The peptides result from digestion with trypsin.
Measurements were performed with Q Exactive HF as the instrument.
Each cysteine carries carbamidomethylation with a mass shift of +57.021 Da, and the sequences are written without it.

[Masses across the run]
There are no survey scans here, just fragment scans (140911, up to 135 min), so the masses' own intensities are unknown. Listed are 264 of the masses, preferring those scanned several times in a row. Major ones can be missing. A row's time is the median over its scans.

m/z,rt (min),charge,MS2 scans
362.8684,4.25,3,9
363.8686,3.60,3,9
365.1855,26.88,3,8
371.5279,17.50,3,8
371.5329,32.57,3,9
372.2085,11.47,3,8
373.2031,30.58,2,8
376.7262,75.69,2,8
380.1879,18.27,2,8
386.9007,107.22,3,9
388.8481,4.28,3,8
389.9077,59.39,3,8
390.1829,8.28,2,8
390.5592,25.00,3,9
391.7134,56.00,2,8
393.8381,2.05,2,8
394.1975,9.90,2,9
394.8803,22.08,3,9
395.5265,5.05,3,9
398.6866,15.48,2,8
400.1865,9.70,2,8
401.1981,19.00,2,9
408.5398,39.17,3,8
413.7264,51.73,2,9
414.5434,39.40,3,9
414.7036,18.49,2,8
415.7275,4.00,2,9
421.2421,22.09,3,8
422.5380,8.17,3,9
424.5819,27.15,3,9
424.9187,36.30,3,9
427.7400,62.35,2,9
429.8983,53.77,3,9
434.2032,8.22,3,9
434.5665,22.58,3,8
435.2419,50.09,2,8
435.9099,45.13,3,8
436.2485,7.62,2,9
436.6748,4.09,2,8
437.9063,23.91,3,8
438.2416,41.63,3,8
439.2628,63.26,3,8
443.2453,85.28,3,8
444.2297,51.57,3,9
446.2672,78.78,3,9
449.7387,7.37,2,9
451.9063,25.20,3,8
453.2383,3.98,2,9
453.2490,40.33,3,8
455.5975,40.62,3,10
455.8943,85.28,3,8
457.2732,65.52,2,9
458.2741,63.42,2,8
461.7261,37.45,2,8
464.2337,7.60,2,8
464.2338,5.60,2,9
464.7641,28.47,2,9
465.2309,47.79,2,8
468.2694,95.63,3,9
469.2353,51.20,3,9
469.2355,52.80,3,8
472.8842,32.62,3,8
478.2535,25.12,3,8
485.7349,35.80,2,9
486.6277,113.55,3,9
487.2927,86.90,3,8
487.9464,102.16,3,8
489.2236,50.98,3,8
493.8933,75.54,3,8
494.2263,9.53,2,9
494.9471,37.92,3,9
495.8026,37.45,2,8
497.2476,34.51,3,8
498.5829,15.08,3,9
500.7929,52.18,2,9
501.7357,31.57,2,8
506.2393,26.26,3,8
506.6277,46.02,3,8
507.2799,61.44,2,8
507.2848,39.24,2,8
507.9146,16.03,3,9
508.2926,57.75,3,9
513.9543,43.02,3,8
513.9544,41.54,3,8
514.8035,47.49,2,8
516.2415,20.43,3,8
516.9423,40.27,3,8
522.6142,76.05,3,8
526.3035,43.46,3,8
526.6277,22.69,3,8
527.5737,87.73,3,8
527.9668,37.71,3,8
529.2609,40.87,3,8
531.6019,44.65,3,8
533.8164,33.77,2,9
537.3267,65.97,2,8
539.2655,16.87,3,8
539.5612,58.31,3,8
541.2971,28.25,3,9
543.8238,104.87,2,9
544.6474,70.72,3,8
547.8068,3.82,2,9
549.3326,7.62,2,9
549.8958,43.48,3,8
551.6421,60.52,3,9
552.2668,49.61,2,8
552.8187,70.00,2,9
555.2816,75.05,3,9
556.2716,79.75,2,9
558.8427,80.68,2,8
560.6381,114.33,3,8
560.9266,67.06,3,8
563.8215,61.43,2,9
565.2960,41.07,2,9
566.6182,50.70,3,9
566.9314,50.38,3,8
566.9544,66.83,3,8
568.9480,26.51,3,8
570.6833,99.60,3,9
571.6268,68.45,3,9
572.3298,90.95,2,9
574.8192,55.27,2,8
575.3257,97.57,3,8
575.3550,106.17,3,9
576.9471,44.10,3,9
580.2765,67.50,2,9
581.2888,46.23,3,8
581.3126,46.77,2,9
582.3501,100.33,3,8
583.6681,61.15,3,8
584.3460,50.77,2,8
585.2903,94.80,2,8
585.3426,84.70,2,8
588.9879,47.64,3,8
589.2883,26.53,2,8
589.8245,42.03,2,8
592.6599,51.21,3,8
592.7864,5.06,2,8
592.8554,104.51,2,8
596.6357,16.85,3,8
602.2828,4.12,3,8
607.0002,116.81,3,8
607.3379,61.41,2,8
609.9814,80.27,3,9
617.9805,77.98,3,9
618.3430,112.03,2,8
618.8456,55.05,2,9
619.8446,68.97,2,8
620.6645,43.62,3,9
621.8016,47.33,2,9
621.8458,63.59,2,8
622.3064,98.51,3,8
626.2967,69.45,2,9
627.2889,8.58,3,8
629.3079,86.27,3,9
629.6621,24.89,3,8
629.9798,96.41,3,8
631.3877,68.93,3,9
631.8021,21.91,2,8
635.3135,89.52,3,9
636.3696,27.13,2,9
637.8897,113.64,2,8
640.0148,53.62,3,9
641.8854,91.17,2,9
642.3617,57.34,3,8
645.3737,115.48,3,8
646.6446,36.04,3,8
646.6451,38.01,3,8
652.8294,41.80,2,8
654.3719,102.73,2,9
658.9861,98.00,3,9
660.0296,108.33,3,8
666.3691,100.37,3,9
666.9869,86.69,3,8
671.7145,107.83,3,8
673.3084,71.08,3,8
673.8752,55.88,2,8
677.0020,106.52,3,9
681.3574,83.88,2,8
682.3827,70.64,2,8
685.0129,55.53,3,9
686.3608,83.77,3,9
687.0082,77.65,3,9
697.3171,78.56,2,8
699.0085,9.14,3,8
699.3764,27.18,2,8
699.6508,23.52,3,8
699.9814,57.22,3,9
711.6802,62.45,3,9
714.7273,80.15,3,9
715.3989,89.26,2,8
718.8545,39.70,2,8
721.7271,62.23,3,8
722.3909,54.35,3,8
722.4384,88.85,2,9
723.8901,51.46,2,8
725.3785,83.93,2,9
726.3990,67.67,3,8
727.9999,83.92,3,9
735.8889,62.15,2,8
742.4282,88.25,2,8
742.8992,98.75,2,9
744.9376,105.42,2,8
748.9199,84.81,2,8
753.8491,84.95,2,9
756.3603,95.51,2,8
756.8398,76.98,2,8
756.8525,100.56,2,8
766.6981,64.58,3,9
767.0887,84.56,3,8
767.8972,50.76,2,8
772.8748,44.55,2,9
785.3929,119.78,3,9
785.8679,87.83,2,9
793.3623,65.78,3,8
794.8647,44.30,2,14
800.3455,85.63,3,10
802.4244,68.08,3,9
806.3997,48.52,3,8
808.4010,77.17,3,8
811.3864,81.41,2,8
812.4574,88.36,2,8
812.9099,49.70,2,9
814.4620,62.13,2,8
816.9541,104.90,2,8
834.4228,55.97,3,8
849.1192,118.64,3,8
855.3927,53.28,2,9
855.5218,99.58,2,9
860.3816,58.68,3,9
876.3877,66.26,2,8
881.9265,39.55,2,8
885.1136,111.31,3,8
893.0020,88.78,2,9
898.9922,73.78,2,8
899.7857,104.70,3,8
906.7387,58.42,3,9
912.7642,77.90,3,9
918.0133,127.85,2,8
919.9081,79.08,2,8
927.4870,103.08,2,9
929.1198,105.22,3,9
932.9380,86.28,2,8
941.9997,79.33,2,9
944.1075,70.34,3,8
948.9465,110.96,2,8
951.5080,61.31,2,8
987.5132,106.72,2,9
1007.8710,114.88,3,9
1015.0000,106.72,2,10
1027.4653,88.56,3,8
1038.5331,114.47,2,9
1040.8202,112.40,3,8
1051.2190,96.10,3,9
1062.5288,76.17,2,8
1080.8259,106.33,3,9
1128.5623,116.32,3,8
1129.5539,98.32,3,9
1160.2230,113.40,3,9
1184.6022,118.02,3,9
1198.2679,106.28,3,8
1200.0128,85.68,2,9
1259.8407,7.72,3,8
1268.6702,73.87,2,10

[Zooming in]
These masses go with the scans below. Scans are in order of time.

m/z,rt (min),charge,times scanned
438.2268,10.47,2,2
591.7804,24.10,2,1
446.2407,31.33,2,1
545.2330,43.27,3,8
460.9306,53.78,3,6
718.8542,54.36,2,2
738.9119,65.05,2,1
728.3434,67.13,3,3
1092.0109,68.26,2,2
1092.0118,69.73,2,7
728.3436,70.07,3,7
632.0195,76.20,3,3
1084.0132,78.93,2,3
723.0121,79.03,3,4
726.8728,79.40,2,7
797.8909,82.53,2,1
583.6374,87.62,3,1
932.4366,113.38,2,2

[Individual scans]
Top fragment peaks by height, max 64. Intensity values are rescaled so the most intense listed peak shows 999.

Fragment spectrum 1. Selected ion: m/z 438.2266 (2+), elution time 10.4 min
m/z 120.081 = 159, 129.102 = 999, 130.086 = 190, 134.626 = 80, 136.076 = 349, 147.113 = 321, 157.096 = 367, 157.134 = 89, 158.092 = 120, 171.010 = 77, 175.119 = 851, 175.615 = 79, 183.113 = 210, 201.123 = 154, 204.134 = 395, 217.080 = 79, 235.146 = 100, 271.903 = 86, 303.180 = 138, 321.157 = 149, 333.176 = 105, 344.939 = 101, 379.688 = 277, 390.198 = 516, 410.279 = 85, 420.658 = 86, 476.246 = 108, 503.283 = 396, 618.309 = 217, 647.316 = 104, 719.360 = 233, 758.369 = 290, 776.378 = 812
Fragment assignments:
a2 129.102
y8 776.378
y4 390.198
y5 503.283
y2 204.134
b2 157.096
y1 147.113
y8-H2O 758.369
y8-H2O++ 379.688
y7 719.360
y6 618.309
y1-NH3 130.086
y3 333.176
TD internal 217.080
Rank 1: VGTDIGEGK (0.99)

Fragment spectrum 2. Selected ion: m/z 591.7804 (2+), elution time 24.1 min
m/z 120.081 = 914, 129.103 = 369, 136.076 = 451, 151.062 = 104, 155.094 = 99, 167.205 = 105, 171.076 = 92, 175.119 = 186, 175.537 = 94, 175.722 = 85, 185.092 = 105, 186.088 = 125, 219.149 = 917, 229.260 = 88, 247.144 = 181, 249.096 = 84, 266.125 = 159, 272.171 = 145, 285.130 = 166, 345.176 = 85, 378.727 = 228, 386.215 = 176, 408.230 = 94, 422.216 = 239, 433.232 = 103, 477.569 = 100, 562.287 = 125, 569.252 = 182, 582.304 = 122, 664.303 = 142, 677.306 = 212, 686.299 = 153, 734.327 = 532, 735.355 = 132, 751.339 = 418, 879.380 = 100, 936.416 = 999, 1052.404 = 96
Fragment assignments:
y8 936.416
a2 219.149
immonium F 120.081
immonium Y 136.076
y6 751.339
y1 175.119
b2 247.144
y3 386.215
y2 272.171
y5 664.303
GQ internal 186.088
Rank 1: FVGQSYDNPR (0.99)

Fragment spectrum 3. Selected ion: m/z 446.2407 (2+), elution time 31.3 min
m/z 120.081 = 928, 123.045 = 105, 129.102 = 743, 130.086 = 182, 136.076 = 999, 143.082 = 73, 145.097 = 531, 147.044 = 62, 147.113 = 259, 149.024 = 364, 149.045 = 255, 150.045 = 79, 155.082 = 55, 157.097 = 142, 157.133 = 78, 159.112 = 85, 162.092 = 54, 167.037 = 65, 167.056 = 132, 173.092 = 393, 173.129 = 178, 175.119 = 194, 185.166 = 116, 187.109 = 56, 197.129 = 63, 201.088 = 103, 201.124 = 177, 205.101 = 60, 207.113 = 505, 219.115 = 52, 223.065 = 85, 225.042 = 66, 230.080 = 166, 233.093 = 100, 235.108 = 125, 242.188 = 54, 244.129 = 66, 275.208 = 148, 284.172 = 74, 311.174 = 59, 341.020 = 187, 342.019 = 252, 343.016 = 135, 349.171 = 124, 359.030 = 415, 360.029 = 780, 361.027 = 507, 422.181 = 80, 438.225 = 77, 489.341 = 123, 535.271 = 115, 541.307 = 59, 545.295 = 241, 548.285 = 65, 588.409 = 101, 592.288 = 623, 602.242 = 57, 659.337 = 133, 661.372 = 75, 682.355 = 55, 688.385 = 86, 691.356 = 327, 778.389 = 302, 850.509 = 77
Fragment assignments: none
Rank 1: unknown
Several fragments fit a peptide of similar m/z: TAAENDFVTLKK (3+, m/z 446.24): y1 147.113, b2 173.092, b3 244.129, y2 275.208, y4 489.341, y5 588.409, b6 602.242, y7 850.509

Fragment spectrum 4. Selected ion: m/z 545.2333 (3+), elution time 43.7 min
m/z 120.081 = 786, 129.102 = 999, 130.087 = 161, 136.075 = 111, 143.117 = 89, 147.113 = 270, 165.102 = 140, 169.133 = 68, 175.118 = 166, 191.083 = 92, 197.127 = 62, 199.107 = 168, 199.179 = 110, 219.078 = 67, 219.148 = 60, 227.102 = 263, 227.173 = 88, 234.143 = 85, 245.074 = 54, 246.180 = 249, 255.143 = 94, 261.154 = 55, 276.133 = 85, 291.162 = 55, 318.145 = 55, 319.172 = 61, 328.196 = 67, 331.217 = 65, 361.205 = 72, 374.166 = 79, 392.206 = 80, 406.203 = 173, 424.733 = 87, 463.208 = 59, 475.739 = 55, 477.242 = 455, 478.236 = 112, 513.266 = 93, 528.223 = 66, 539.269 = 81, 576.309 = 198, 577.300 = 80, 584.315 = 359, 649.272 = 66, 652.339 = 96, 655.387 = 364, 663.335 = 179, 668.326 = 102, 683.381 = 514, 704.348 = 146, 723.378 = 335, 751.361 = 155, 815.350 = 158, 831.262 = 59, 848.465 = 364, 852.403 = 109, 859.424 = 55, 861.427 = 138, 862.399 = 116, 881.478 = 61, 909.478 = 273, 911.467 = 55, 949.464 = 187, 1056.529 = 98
Fragment assignments: none
Rank 1: unidentified

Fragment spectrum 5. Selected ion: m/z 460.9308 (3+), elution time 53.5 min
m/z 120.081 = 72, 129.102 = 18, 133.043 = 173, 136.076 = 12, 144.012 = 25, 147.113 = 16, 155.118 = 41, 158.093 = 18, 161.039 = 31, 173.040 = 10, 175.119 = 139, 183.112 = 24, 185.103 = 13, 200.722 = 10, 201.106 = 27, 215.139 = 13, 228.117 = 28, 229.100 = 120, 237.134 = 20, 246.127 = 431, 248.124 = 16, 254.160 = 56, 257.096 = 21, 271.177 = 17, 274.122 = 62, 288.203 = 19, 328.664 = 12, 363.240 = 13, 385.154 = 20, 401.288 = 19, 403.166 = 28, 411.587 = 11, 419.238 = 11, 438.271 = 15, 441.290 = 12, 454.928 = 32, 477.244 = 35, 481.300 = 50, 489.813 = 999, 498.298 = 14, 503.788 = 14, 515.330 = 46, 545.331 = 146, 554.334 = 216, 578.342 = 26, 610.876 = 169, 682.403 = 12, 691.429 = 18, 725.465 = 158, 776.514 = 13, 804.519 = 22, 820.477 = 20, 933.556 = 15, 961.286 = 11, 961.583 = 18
Fragment assignments: none
Rank 1: not identified

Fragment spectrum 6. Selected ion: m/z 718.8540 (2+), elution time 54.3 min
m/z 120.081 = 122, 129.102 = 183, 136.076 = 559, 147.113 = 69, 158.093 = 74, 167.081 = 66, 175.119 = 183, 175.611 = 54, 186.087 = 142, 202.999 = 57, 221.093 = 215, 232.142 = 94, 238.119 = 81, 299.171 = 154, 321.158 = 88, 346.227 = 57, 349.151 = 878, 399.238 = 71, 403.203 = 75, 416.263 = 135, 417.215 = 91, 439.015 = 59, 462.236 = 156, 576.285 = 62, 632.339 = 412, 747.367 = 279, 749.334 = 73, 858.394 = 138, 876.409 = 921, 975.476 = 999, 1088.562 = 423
Fragment assignments:
y9 975.476
y8 876.409
b3 349.151
immonium Y 136.076
y10 1088.562
y6 632.339
y7 747.367
b2 221.093
y1 175.119
b4 462.236
GQL internal 299.171
GQ internal 186.087
y8-H2O 858.394
y4 416.263
y2 232.142
a3 321.158
y1-NH3 158.093
y4-NH3 399.238
Rank 1: YGQLVEDSEALGR (0.99)

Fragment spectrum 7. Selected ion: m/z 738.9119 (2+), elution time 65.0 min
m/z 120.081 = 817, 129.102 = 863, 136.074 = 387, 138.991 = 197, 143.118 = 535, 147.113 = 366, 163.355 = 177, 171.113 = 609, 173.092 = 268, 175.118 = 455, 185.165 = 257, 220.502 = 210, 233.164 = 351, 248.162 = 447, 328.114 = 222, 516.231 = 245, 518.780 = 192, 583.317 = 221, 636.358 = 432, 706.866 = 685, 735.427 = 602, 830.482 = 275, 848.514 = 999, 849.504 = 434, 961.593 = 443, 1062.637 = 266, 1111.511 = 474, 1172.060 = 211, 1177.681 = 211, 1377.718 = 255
Fragment assignments:
y8 848.514
y1-H2O 129.102
b2 171.113
y7 735.427
a2 143.118
y2 248.162
y9 961.593
y6 636.358
y1 147.113
y10 1062.637
b5 516.231
y11 1177.681
Rank 1: VAEDTIIVTSSLTK (0.99)

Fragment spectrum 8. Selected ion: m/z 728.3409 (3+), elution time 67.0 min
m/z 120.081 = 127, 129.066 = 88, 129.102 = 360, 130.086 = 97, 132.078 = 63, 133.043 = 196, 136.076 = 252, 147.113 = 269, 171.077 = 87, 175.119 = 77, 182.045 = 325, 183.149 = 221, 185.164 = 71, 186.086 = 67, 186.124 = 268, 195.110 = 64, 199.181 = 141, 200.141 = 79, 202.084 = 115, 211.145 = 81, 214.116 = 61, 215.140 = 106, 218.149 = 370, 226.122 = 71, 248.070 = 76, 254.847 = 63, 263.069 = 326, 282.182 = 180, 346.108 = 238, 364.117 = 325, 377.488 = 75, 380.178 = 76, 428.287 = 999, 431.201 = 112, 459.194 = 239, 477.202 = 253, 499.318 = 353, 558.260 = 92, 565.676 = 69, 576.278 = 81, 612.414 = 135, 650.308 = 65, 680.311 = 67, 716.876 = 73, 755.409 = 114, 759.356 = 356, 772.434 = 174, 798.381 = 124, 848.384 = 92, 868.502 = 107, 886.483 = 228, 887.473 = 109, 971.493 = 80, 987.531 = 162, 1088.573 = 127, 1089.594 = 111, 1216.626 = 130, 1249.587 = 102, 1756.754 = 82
Fragment assignments:
y4 428.287
y2 218.149
y1-H2O 129.102
y5 499.318
b2 263.069
b3 364.117
y1 147.113
b4 477.202
b4-H2O 459.194
b3-H2O 346.108
y8 886.483
PI-CO internal 183.149
immonium C(cam) 133.043
LAP internal 282.182
y7 772.434
y9 987.531
y6 612.414
y10 1088.573
SN internal 202.084
y7-NH3 755.409
TI internal 215.140
y1-NH3 130.086
b5-H2O 558.260
b8 848.384
b5 576.278
PI internal 211.145
y2-H2O 200.141
SC internal 248.070
NA internal 186.086
Rank 1: DM[Oxidation]TIVSNASCTTNCLAPIAK (0.99)

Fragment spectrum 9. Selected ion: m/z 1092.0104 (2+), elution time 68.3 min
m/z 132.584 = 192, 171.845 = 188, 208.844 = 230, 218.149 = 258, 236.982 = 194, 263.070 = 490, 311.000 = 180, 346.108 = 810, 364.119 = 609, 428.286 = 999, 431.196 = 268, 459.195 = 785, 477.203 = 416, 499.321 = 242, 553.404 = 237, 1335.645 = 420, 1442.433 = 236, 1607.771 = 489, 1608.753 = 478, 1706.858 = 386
Same neutral mass as scan 8, in a different charge state. The peaks in common include scan 8's b2, b3, b4, y2, y4 and y5.
Fragment assignments:
y4 428.286
b3-H2O 346.108
b4-H2O 459.195
b3 364.119
b2 263.070
y15 1607.771
y12 1335.645
b4 477.203
y2 218.149
y5 499.321
Rank 1: DM[Oxidation]TIVSNASCTTNCLAPIAK (0.90)

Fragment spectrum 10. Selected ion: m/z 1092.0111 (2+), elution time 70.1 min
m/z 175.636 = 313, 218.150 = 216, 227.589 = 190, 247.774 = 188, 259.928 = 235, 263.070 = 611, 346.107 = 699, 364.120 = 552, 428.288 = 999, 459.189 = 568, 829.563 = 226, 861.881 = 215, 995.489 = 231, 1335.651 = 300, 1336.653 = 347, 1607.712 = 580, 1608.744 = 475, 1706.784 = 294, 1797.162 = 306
Same precursor as scan 9, but 2 min later. The peaks in common include scan 9's b2, b3, y2, y4 and y12.
Fragment assignments:
y4 428.288
b3-H2O 346.107
b2 263.070
b4-H2O 459.189
b3 364.120
y12 isotope 1336.653
y12 1335.651
y2 218.150
Rank 1: DM[Oxidation]TIVSNASCTTNCLAPIAK (0.90)

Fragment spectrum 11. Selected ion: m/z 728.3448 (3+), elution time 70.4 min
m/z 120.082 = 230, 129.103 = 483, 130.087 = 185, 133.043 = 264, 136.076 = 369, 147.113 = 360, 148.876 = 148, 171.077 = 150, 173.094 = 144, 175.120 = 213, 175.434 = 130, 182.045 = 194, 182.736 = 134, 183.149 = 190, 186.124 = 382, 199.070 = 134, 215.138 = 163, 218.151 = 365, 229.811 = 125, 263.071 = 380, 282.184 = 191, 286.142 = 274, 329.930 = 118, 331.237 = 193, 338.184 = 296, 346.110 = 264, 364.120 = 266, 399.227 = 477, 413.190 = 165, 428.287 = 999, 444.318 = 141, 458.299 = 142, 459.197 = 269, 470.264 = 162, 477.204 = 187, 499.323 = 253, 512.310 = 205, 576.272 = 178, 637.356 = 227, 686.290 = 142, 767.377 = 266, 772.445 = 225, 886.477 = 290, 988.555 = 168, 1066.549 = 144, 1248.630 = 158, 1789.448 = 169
The same neutral mass as scan 10, at another charge and at about the same time. Recurring here: that scan's b2, b3, y2 and y4.
Fragment assignments:
y4 428.287
y1-H2O 129.103
b2 263.071
y2 218.151
y1 147.113
y8 886.477
b4-H2O 459.197
b3 364.120
immonium C(cam) 133.043
b3-H2O 346.110
y5 499.323
y7 772.445
y3 331.237
LAP internal 282.184
b4 477.204
y1-NH3 130.087
b5 576.272
TI internal 215.138
y11 1248.630
Rank 1: DM[Oxidation]TIVSNASCTTNCLAPIAK (0.99)

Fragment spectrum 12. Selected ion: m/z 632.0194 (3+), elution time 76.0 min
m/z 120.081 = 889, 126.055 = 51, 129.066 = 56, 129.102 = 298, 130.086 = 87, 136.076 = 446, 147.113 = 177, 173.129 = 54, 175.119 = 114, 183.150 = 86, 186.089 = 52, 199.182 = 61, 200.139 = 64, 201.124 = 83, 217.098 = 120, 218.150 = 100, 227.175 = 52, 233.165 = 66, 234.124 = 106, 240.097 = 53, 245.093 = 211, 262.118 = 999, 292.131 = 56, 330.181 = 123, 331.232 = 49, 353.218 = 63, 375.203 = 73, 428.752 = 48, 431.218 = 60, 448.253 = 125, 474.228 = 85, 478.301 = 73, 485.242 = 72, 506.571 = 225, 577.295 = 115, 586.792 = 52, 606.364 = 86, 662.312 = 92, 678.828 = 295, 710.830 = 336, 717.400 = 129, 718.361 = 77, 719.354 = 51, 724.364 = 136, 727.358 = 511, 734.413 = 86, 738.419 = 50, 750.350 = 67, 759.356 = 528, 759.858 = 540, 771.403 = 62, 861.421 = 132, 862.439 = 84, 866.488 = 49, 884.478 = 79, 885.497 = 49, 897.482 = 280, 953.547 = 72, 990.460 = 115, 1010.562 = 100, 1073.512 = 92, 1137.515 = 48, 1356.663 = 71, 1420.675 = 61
Fragment assignments: none
Rank 1: no reliable match
Several fragments fit a peptide of similar m/z: FNLPPSVM[Oxidation]EHFETATR (3+, m/z 631.30): y1 175.119, b2 262.118, b3 375.203, y4 448.253, y5 577.295, y6 724.364, y7 861.421, y8 990.460

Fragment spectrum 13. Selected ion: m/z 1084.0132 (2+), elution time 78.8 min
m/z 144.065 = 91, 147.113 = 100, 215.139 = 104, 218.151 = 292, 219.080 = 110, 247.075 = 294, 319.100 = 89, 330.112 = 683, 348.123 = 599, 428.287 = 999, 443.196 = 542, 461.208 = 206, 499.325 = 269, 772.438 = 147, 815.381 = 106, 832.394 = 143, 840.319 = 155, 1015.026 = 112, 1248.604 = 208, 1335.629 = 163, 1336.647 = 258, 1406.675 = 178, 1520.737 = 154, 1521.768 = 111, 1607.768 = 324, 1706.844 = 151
Against scan 8, the neutral mass is about 15.99 Da lighter. The peaks in common include that scan's y1, y2, y4, y5 and y7. Moved by the same mass: scan 8's b2 to 247.075, b3 to 348.123, b4 to 461.208, b8 to 832.394.
Fragment assignments:
y4 428.287
b3-H2O 330.112
b3 348.123
b4-H2O 443.196
y15 1607.768
b2 247.075
y2 218.151
y5 499.325
y11 1248.604
b4 461.208
y13 1406.675
y12 1335.629
y14 1520.737
y16 1706.844
y7 772.438
b8 832.394
a2 219.080
TI internal 215.139
y1 147.113
Rank 1: DMTIVSNASCTTNCLAPIAK (0.99)

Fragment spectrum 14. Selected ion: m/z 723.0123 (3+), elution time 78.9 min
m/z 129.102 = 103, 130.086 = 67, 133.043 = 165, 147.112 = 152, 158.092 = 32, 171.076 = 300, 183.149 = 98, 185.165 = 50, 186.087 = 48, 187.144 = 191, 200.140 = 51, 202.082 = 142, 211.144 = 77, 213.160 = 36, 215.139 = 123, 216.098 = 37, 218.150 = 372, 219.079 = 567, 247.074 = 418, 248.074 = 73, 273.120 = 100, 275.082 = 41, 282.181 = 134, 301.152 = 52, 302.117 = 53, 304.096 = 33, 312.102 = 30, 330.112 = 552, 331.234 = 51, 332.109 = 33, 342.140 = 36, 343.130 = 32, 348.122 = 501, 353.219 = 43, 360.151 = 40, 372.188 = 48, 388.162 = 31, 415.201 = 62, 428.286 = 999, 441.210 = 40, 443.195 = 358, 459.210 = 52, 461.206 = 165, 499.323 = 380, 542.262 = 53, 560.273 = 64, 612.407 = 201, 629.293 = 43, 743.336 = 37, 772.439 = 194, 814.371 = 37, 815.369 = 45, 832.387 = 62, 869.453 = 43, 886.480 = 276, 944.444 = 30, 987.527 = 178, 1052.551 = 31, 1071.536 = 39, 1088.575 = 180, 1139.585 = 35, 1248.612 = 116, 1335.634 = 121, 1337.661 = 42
Same neutral mass as scan 13, in a different charge state and at about the same time. The peaks in common include scan 13's b8, y1, y2, y4, y5, y7, y11 and y12.
Fragment assignments:
y4 428.286
a2 219.079
b3-H2O 330.112
b3 348.122
b2 247.074
y5 499.323
y2 218.150
b4-H2O 443.195
y8 886.480
y6 612.407
y7 772.439
TI-CO internal 187.144
y10 1088.575
y9 987.527
immonium C(cam) 133.043
b4 461.206
y1 147.112
SN internal 202.082
LAP internal 282.181
TI internal 215.139
y12 1335.634
y11 1248.612
y1-H2O 129.102
SNA internal 273.120
PI-CO internal 183.149
PI internal 211.144
y1-NH3 130.086
b5 560.273
b8 832.387
b5-H2O 542.262
VSN internal 301.152
y2-H2O 200.140
y3 331.234
IV-CO internal 185.165
NA internal 186.087
VSNA internal 372.188
y8-NH3 869.453
APIA internal 353.219
b6-H2O 629.293
NC internal 275.082
SNAS internal 360.151
b7-H2O 743.336
b8-H2O 814.371
TN internal 216.098
IV internal 213.160
NA-CO internal 158.092
NCL internal 388.162
Rank 1: DMTIVSNASCTTNCLAPIAK (0.99)

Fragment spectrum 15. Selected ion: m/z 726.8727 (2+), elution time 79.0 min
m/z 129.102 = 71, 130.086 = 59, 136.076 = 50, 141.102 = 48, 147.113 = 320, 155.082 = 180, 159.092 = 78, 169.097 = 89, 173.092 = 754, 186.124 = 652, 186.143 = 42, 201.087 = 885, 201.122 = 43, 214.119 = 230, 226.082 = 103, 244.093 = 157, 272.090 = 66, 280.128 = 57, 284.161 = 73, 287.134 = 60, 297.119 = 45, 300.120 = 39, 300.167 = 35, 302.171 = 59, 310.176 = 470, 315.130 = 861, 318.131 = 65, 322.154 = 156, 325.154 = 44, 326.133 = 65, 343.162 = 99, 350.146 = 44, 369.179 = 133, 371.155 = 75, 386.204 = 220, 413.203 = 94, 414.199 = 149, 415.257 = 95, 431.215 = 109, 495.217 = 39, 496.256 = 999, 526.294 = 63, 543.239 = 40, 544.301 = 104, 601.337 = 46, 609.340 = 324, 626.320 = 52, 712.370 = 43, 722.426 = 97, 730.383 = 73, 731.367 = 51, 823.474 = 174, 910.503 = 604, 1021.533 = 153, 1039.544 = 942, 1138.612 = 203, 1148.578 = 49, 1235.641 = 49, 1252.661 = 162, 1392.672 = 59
Fragment assignments:
y3 496.256
y8 1039.544
y7 910.503
y2 310.176
y4 609.340
y1 147.113
a4 386.204
y6 823.474
y8-H2O 1021.533
b4 414.199
IEST internal 431.215
DNI internal 343.162
y5 722.426
STLI internal 415.257
immonium W 159.092
STL-H2O internal 284.161
y1-H2O 129.102
EST internal 318.131
y1-NH3 130.086
STL internal 302.171
immonium Y 136.076
b5 543.239
EST-H2O internal 300.120
Rank 1: ADNIESTLIWYK (0.99)

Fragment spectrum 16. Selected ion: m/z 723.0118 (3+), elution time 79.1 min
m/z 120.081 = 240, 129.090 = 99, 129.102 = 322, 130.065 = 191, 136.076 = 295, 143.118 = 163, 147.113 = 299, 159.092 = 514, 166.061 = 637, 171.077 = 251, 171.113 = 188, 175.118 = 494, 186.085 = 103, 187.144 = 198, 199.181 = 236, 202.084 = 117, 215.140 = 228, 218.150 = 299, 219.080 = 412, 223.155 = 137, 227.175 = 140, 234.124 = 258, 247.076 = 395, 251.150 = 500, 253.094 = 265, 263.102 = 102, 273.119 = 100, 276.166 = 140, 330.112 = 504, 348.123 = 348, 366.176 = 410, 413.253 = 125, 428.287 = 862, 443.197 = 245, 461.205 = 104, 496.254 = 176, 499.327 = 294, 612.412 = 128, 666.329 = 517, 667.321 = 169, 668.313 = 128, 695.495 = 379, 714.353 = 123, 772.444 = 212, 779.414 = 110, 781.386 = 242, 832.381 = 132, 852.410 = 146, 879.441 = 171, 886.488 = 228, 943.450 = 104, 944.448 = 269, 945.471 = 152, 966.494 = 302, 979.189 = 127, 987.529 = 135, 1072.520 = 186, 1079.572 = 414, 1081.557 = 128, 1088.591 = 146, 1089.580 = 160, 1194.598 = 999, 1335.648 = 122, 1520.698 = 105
Same precursor as scan 14 and at about the same time. Shared peaks include that scan's y4, y5, y6, y7, y8, y9, y10 and y12.
Fragment assignments:
y4 428.287
b3-H2O 330.112
a2 219.080
b2 247.076
b3 348.123
y1-H2O 129.102
y1 147.113
y2 218.150
y5 499.327
b4-H2O 443.197
y8 886.488
y7 772.444
y10 1088.591
y9 987.529
b8 832.381
y12++ 668.313
y6 612.412
y12 1335.648
y14 1520.698
b4 461.205
SNA internal 273.119
Rank 1: DMTIVSNASCTTNCLAPIAK (0.99)

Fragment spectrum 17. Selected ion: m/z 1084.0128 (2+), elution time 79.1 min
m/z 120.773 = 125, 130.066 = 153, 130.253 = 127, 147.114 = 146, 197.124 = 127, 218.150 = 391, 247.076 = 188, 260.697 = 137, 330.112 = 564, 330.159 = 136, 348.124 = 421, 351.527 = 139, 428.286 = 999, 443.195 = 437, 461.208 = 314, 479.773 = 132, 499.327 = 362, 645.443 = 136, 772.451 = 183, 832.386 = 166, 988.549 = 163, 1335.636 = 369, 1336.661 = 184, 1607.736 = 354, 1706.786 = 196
The same precursor as scan 13 and at about the same time. Recurring here: scan 13's b4, b8, y1, y2, y4, y5, y7 and y12.
Fragment assignments:
y4 428.286
b3-H2O 330.112
b4-H2O 443.195
b3 348.124
y2 218.150
y12 1335.636
y5 499.327
b4 461.208
b2 247.076
y7 772.451
b8 832.386
y1 147.114
Rank 1: DMTIVSNASCTTNCLAPIAK (0.99)

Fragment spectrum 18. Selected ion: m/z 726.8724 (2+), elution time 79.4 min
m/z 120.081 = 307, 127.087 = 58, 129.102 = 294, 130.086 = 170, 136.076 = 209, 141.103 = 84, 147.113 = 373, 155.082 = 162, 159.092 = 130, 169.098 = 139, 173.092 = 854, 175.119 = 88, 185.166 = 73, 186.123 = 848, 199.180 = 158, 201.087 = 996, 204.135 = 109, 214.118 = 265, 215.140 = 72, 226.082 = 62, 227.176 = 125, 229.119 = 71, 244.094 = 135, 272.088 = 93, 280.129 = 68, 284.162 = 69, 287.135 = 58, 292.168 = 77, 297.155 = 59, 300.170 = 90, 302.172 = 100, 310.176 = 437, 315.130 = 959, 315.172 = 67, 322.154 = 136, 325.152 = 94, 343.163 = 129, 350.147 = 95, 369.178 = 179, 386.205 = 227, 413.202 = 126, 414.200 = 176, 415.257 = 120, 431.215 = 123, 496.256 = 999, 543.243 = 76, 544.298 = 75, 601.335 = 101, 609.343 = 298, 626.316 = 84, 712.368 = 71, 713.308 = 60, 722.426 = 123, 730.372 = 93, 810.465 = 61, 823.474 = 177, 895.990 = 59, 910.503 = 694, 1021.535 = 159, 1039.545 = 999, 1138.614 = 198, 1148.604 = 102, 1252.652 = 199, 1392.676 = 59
The same precursor as scan 15 and at about the same time. Recurring here: that scan's y1, y2, y3, y4, y5, y6, y7 and y8.
Fragment assignments:
y3 496.256
y8 1039.545
y7 910.503
y2 310.176
y1 147.113
y4 609.343
y1-H2O 129.102
a4 386.205
immonium Y 136.076
y6 823.474
b4 414.200
y1-NH3 130.086
y8-H2O 1021.535
immonium W 159.092
DNI internal 343.163
y5 722.426
IEST internal 431.215
STLI internal 415.257
STL internal 302.172
y2-H2O 292.168
b5 543.243
STL-H2O internal 284.162
b7-H2O 713.308
Rank 1: ADNIESTLIWYK (0.99)

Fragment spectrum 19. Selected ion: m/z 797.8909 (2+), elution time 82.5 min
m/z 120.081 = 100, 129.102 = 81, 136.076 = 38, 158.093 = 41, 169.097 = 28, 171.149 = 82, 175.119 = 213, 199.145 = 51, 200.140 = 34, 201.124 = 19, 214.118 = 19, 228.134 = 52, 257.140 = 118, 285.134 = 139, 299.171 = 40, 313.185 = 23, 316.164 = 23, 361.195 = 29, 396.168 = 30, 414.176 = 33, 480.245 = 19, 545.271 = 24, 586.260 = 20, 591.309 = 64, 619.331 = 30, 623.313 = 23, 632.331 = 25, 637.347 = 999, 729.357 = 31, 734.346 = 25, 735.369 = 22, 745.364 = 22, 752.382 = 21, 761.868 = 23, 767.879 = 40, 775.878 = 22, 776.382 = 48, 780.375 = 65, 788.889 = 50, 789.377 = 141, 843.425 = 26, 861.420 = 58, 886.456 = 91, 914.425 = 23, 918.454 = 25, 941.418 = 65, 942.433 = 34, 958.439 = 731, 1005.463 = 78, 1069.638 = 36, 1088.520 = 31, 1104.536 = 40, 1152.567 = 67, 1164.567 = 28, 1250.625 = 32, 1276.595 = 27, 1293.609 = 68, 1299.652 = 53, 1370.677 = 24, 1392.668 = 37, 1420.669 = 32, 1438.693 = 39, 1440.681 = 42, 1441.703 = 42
Fragment assignments:
y5 637.347
b8 958.439
y1 175.119
parent-NH3++ 789.377
b2 285.134
a2 257.140
immonium F 120.081
y11-NH3 1293.609
b8-NH3 941.418
y10++ 591.309
parent-H2O++ 788.889
y12-NH3 1440.681
y1-NH3 158.093
a12 1392.668
b3 414.176
b12 1420.669
y12++ 729.357
b3-H2O 396.168
PA internal 169.097
y10-NH3 1164.567
PAF internal 316.164
y6 752.382
b5 586.260
Rank 1: HFETATRDPAFFR (0.99)

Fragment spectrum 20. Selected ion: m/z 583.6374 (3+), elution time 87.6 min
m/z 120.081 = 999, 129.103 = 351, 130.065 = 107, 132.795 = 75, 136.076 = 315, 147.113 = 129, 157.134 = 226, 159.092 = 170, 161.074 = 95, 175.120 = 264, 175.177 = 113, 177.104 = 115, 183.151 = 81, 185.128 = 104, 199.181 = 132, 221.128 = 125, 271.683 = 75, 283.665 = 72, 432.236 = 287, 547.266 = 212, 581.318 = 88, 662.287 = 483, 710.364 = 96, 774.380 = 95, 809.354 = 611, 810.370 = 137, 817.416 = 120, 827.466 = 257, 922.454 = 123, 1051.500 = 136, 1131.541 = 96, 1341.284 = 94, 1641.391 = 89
Fragment assignments:
immonium F 120.081
y6 809.354
y5 662.287
y3 432.236
y1 175.120
b7 827.466
y4 547.266
immonium W 159.092
y8 1051.500
y7 922.454
Rank 1: LKLNTQEIFDDWAR (0.98)

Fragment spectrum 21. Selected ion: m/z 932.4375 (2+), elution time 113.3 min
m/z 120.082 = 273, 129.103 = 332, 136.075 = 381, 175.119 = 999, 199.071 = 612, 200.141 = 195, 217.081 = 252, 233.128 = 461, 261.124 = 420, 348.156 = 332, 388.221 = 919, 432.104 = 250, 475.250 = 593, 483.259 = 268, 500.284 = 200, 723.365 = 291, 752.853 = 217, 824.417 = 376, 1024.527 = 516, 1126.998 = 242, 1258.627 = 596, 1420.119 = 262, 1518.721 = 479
Fragment assignments:
y4 388.221
b2-H2O 199.071
y12 1258.627
y5 475.250
y10 1024.527
PY-CO internal 233.128
PY internal 261.124
immonium Y 136.075
y8 824.417
y1-H2O 129.103
PYS internal 348.156
y7 723.365
immonium F 120.082
b2 217.081
Rank 1: [Acetyl]-SSEPYSFSLTTFSPSGK (0.99)

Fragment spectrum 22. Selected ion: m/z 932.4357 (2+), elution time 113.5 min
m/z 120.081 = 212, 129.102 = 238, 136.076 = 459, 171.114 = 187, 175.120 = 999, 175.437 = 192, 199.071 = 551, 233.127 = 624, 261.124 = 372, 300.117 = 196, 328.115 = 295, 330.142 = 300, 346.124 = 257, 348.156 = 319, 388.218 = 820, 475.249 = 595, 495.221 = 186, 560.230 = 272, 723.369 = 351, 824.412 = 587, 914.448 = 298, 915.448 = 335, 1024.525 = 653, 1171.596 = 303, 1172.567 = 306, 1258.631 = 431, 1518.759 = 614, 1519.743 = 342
The same precursor as scan 21 and at about the same time. Shared peaks include scan 21's y4, y5, y7, y8, y10 and y12.
Fragment assignments:
y4 388.218
y10 1024.525
PY-CO internal 233.127
y5 475.249
y8 824.412
b2-H2O 199.071
immonium Y 136.076
y12 1258.631
PY internal 261.124
y7 723.369
PYS internal 348.156
y11 1171.596
PYS-H2O internal 330.142
b3-H2O 328.115
b3 346.124
y1-H2O 129.102
immonium F 120.081
PYSF internal 495.221
Rank 1: [Acetyl]-SSEPYSFSLTTFSPSGK (0.99)

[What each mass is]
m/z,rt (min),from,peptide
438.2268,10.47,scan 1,VGTDIGEGK
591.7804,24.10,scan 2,FVGQSYDNPR
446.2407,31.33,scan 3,no label
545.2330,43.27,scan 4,no label
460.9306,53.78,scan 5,no label
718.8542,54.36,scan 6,YGQLVEDSEALGR
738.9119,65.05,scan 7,VAEDTIIVTSSLTK
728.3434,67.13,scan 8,DM[Oxidation]TIVSNASCTTNCLAPIAK
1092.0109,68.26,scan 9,DM[Oxidation]TIVSNASCTTNCLAPIAK
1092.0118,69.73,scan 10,DM[Oxidation]TIVSNASCTTNCLAPIAK
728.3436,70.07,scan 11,DM[Oxidation]TIVSNASCTTNCLAPIAK
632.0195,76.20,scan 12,no label
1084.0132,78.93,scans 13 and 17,DMTIVSNASCTTNCLAPIAK
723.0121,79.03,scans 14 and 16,DMTIVSNASCTTNCLAPIAK
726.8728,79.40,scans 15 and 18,ADNIESTLIWYK
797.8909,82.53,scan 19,HFETATRDPAFFR
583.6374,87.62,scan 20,LKLNTQEIFDDWAR
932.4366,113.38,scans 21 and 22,[Acetyl]-SSEPYSFSLTTFSPSGK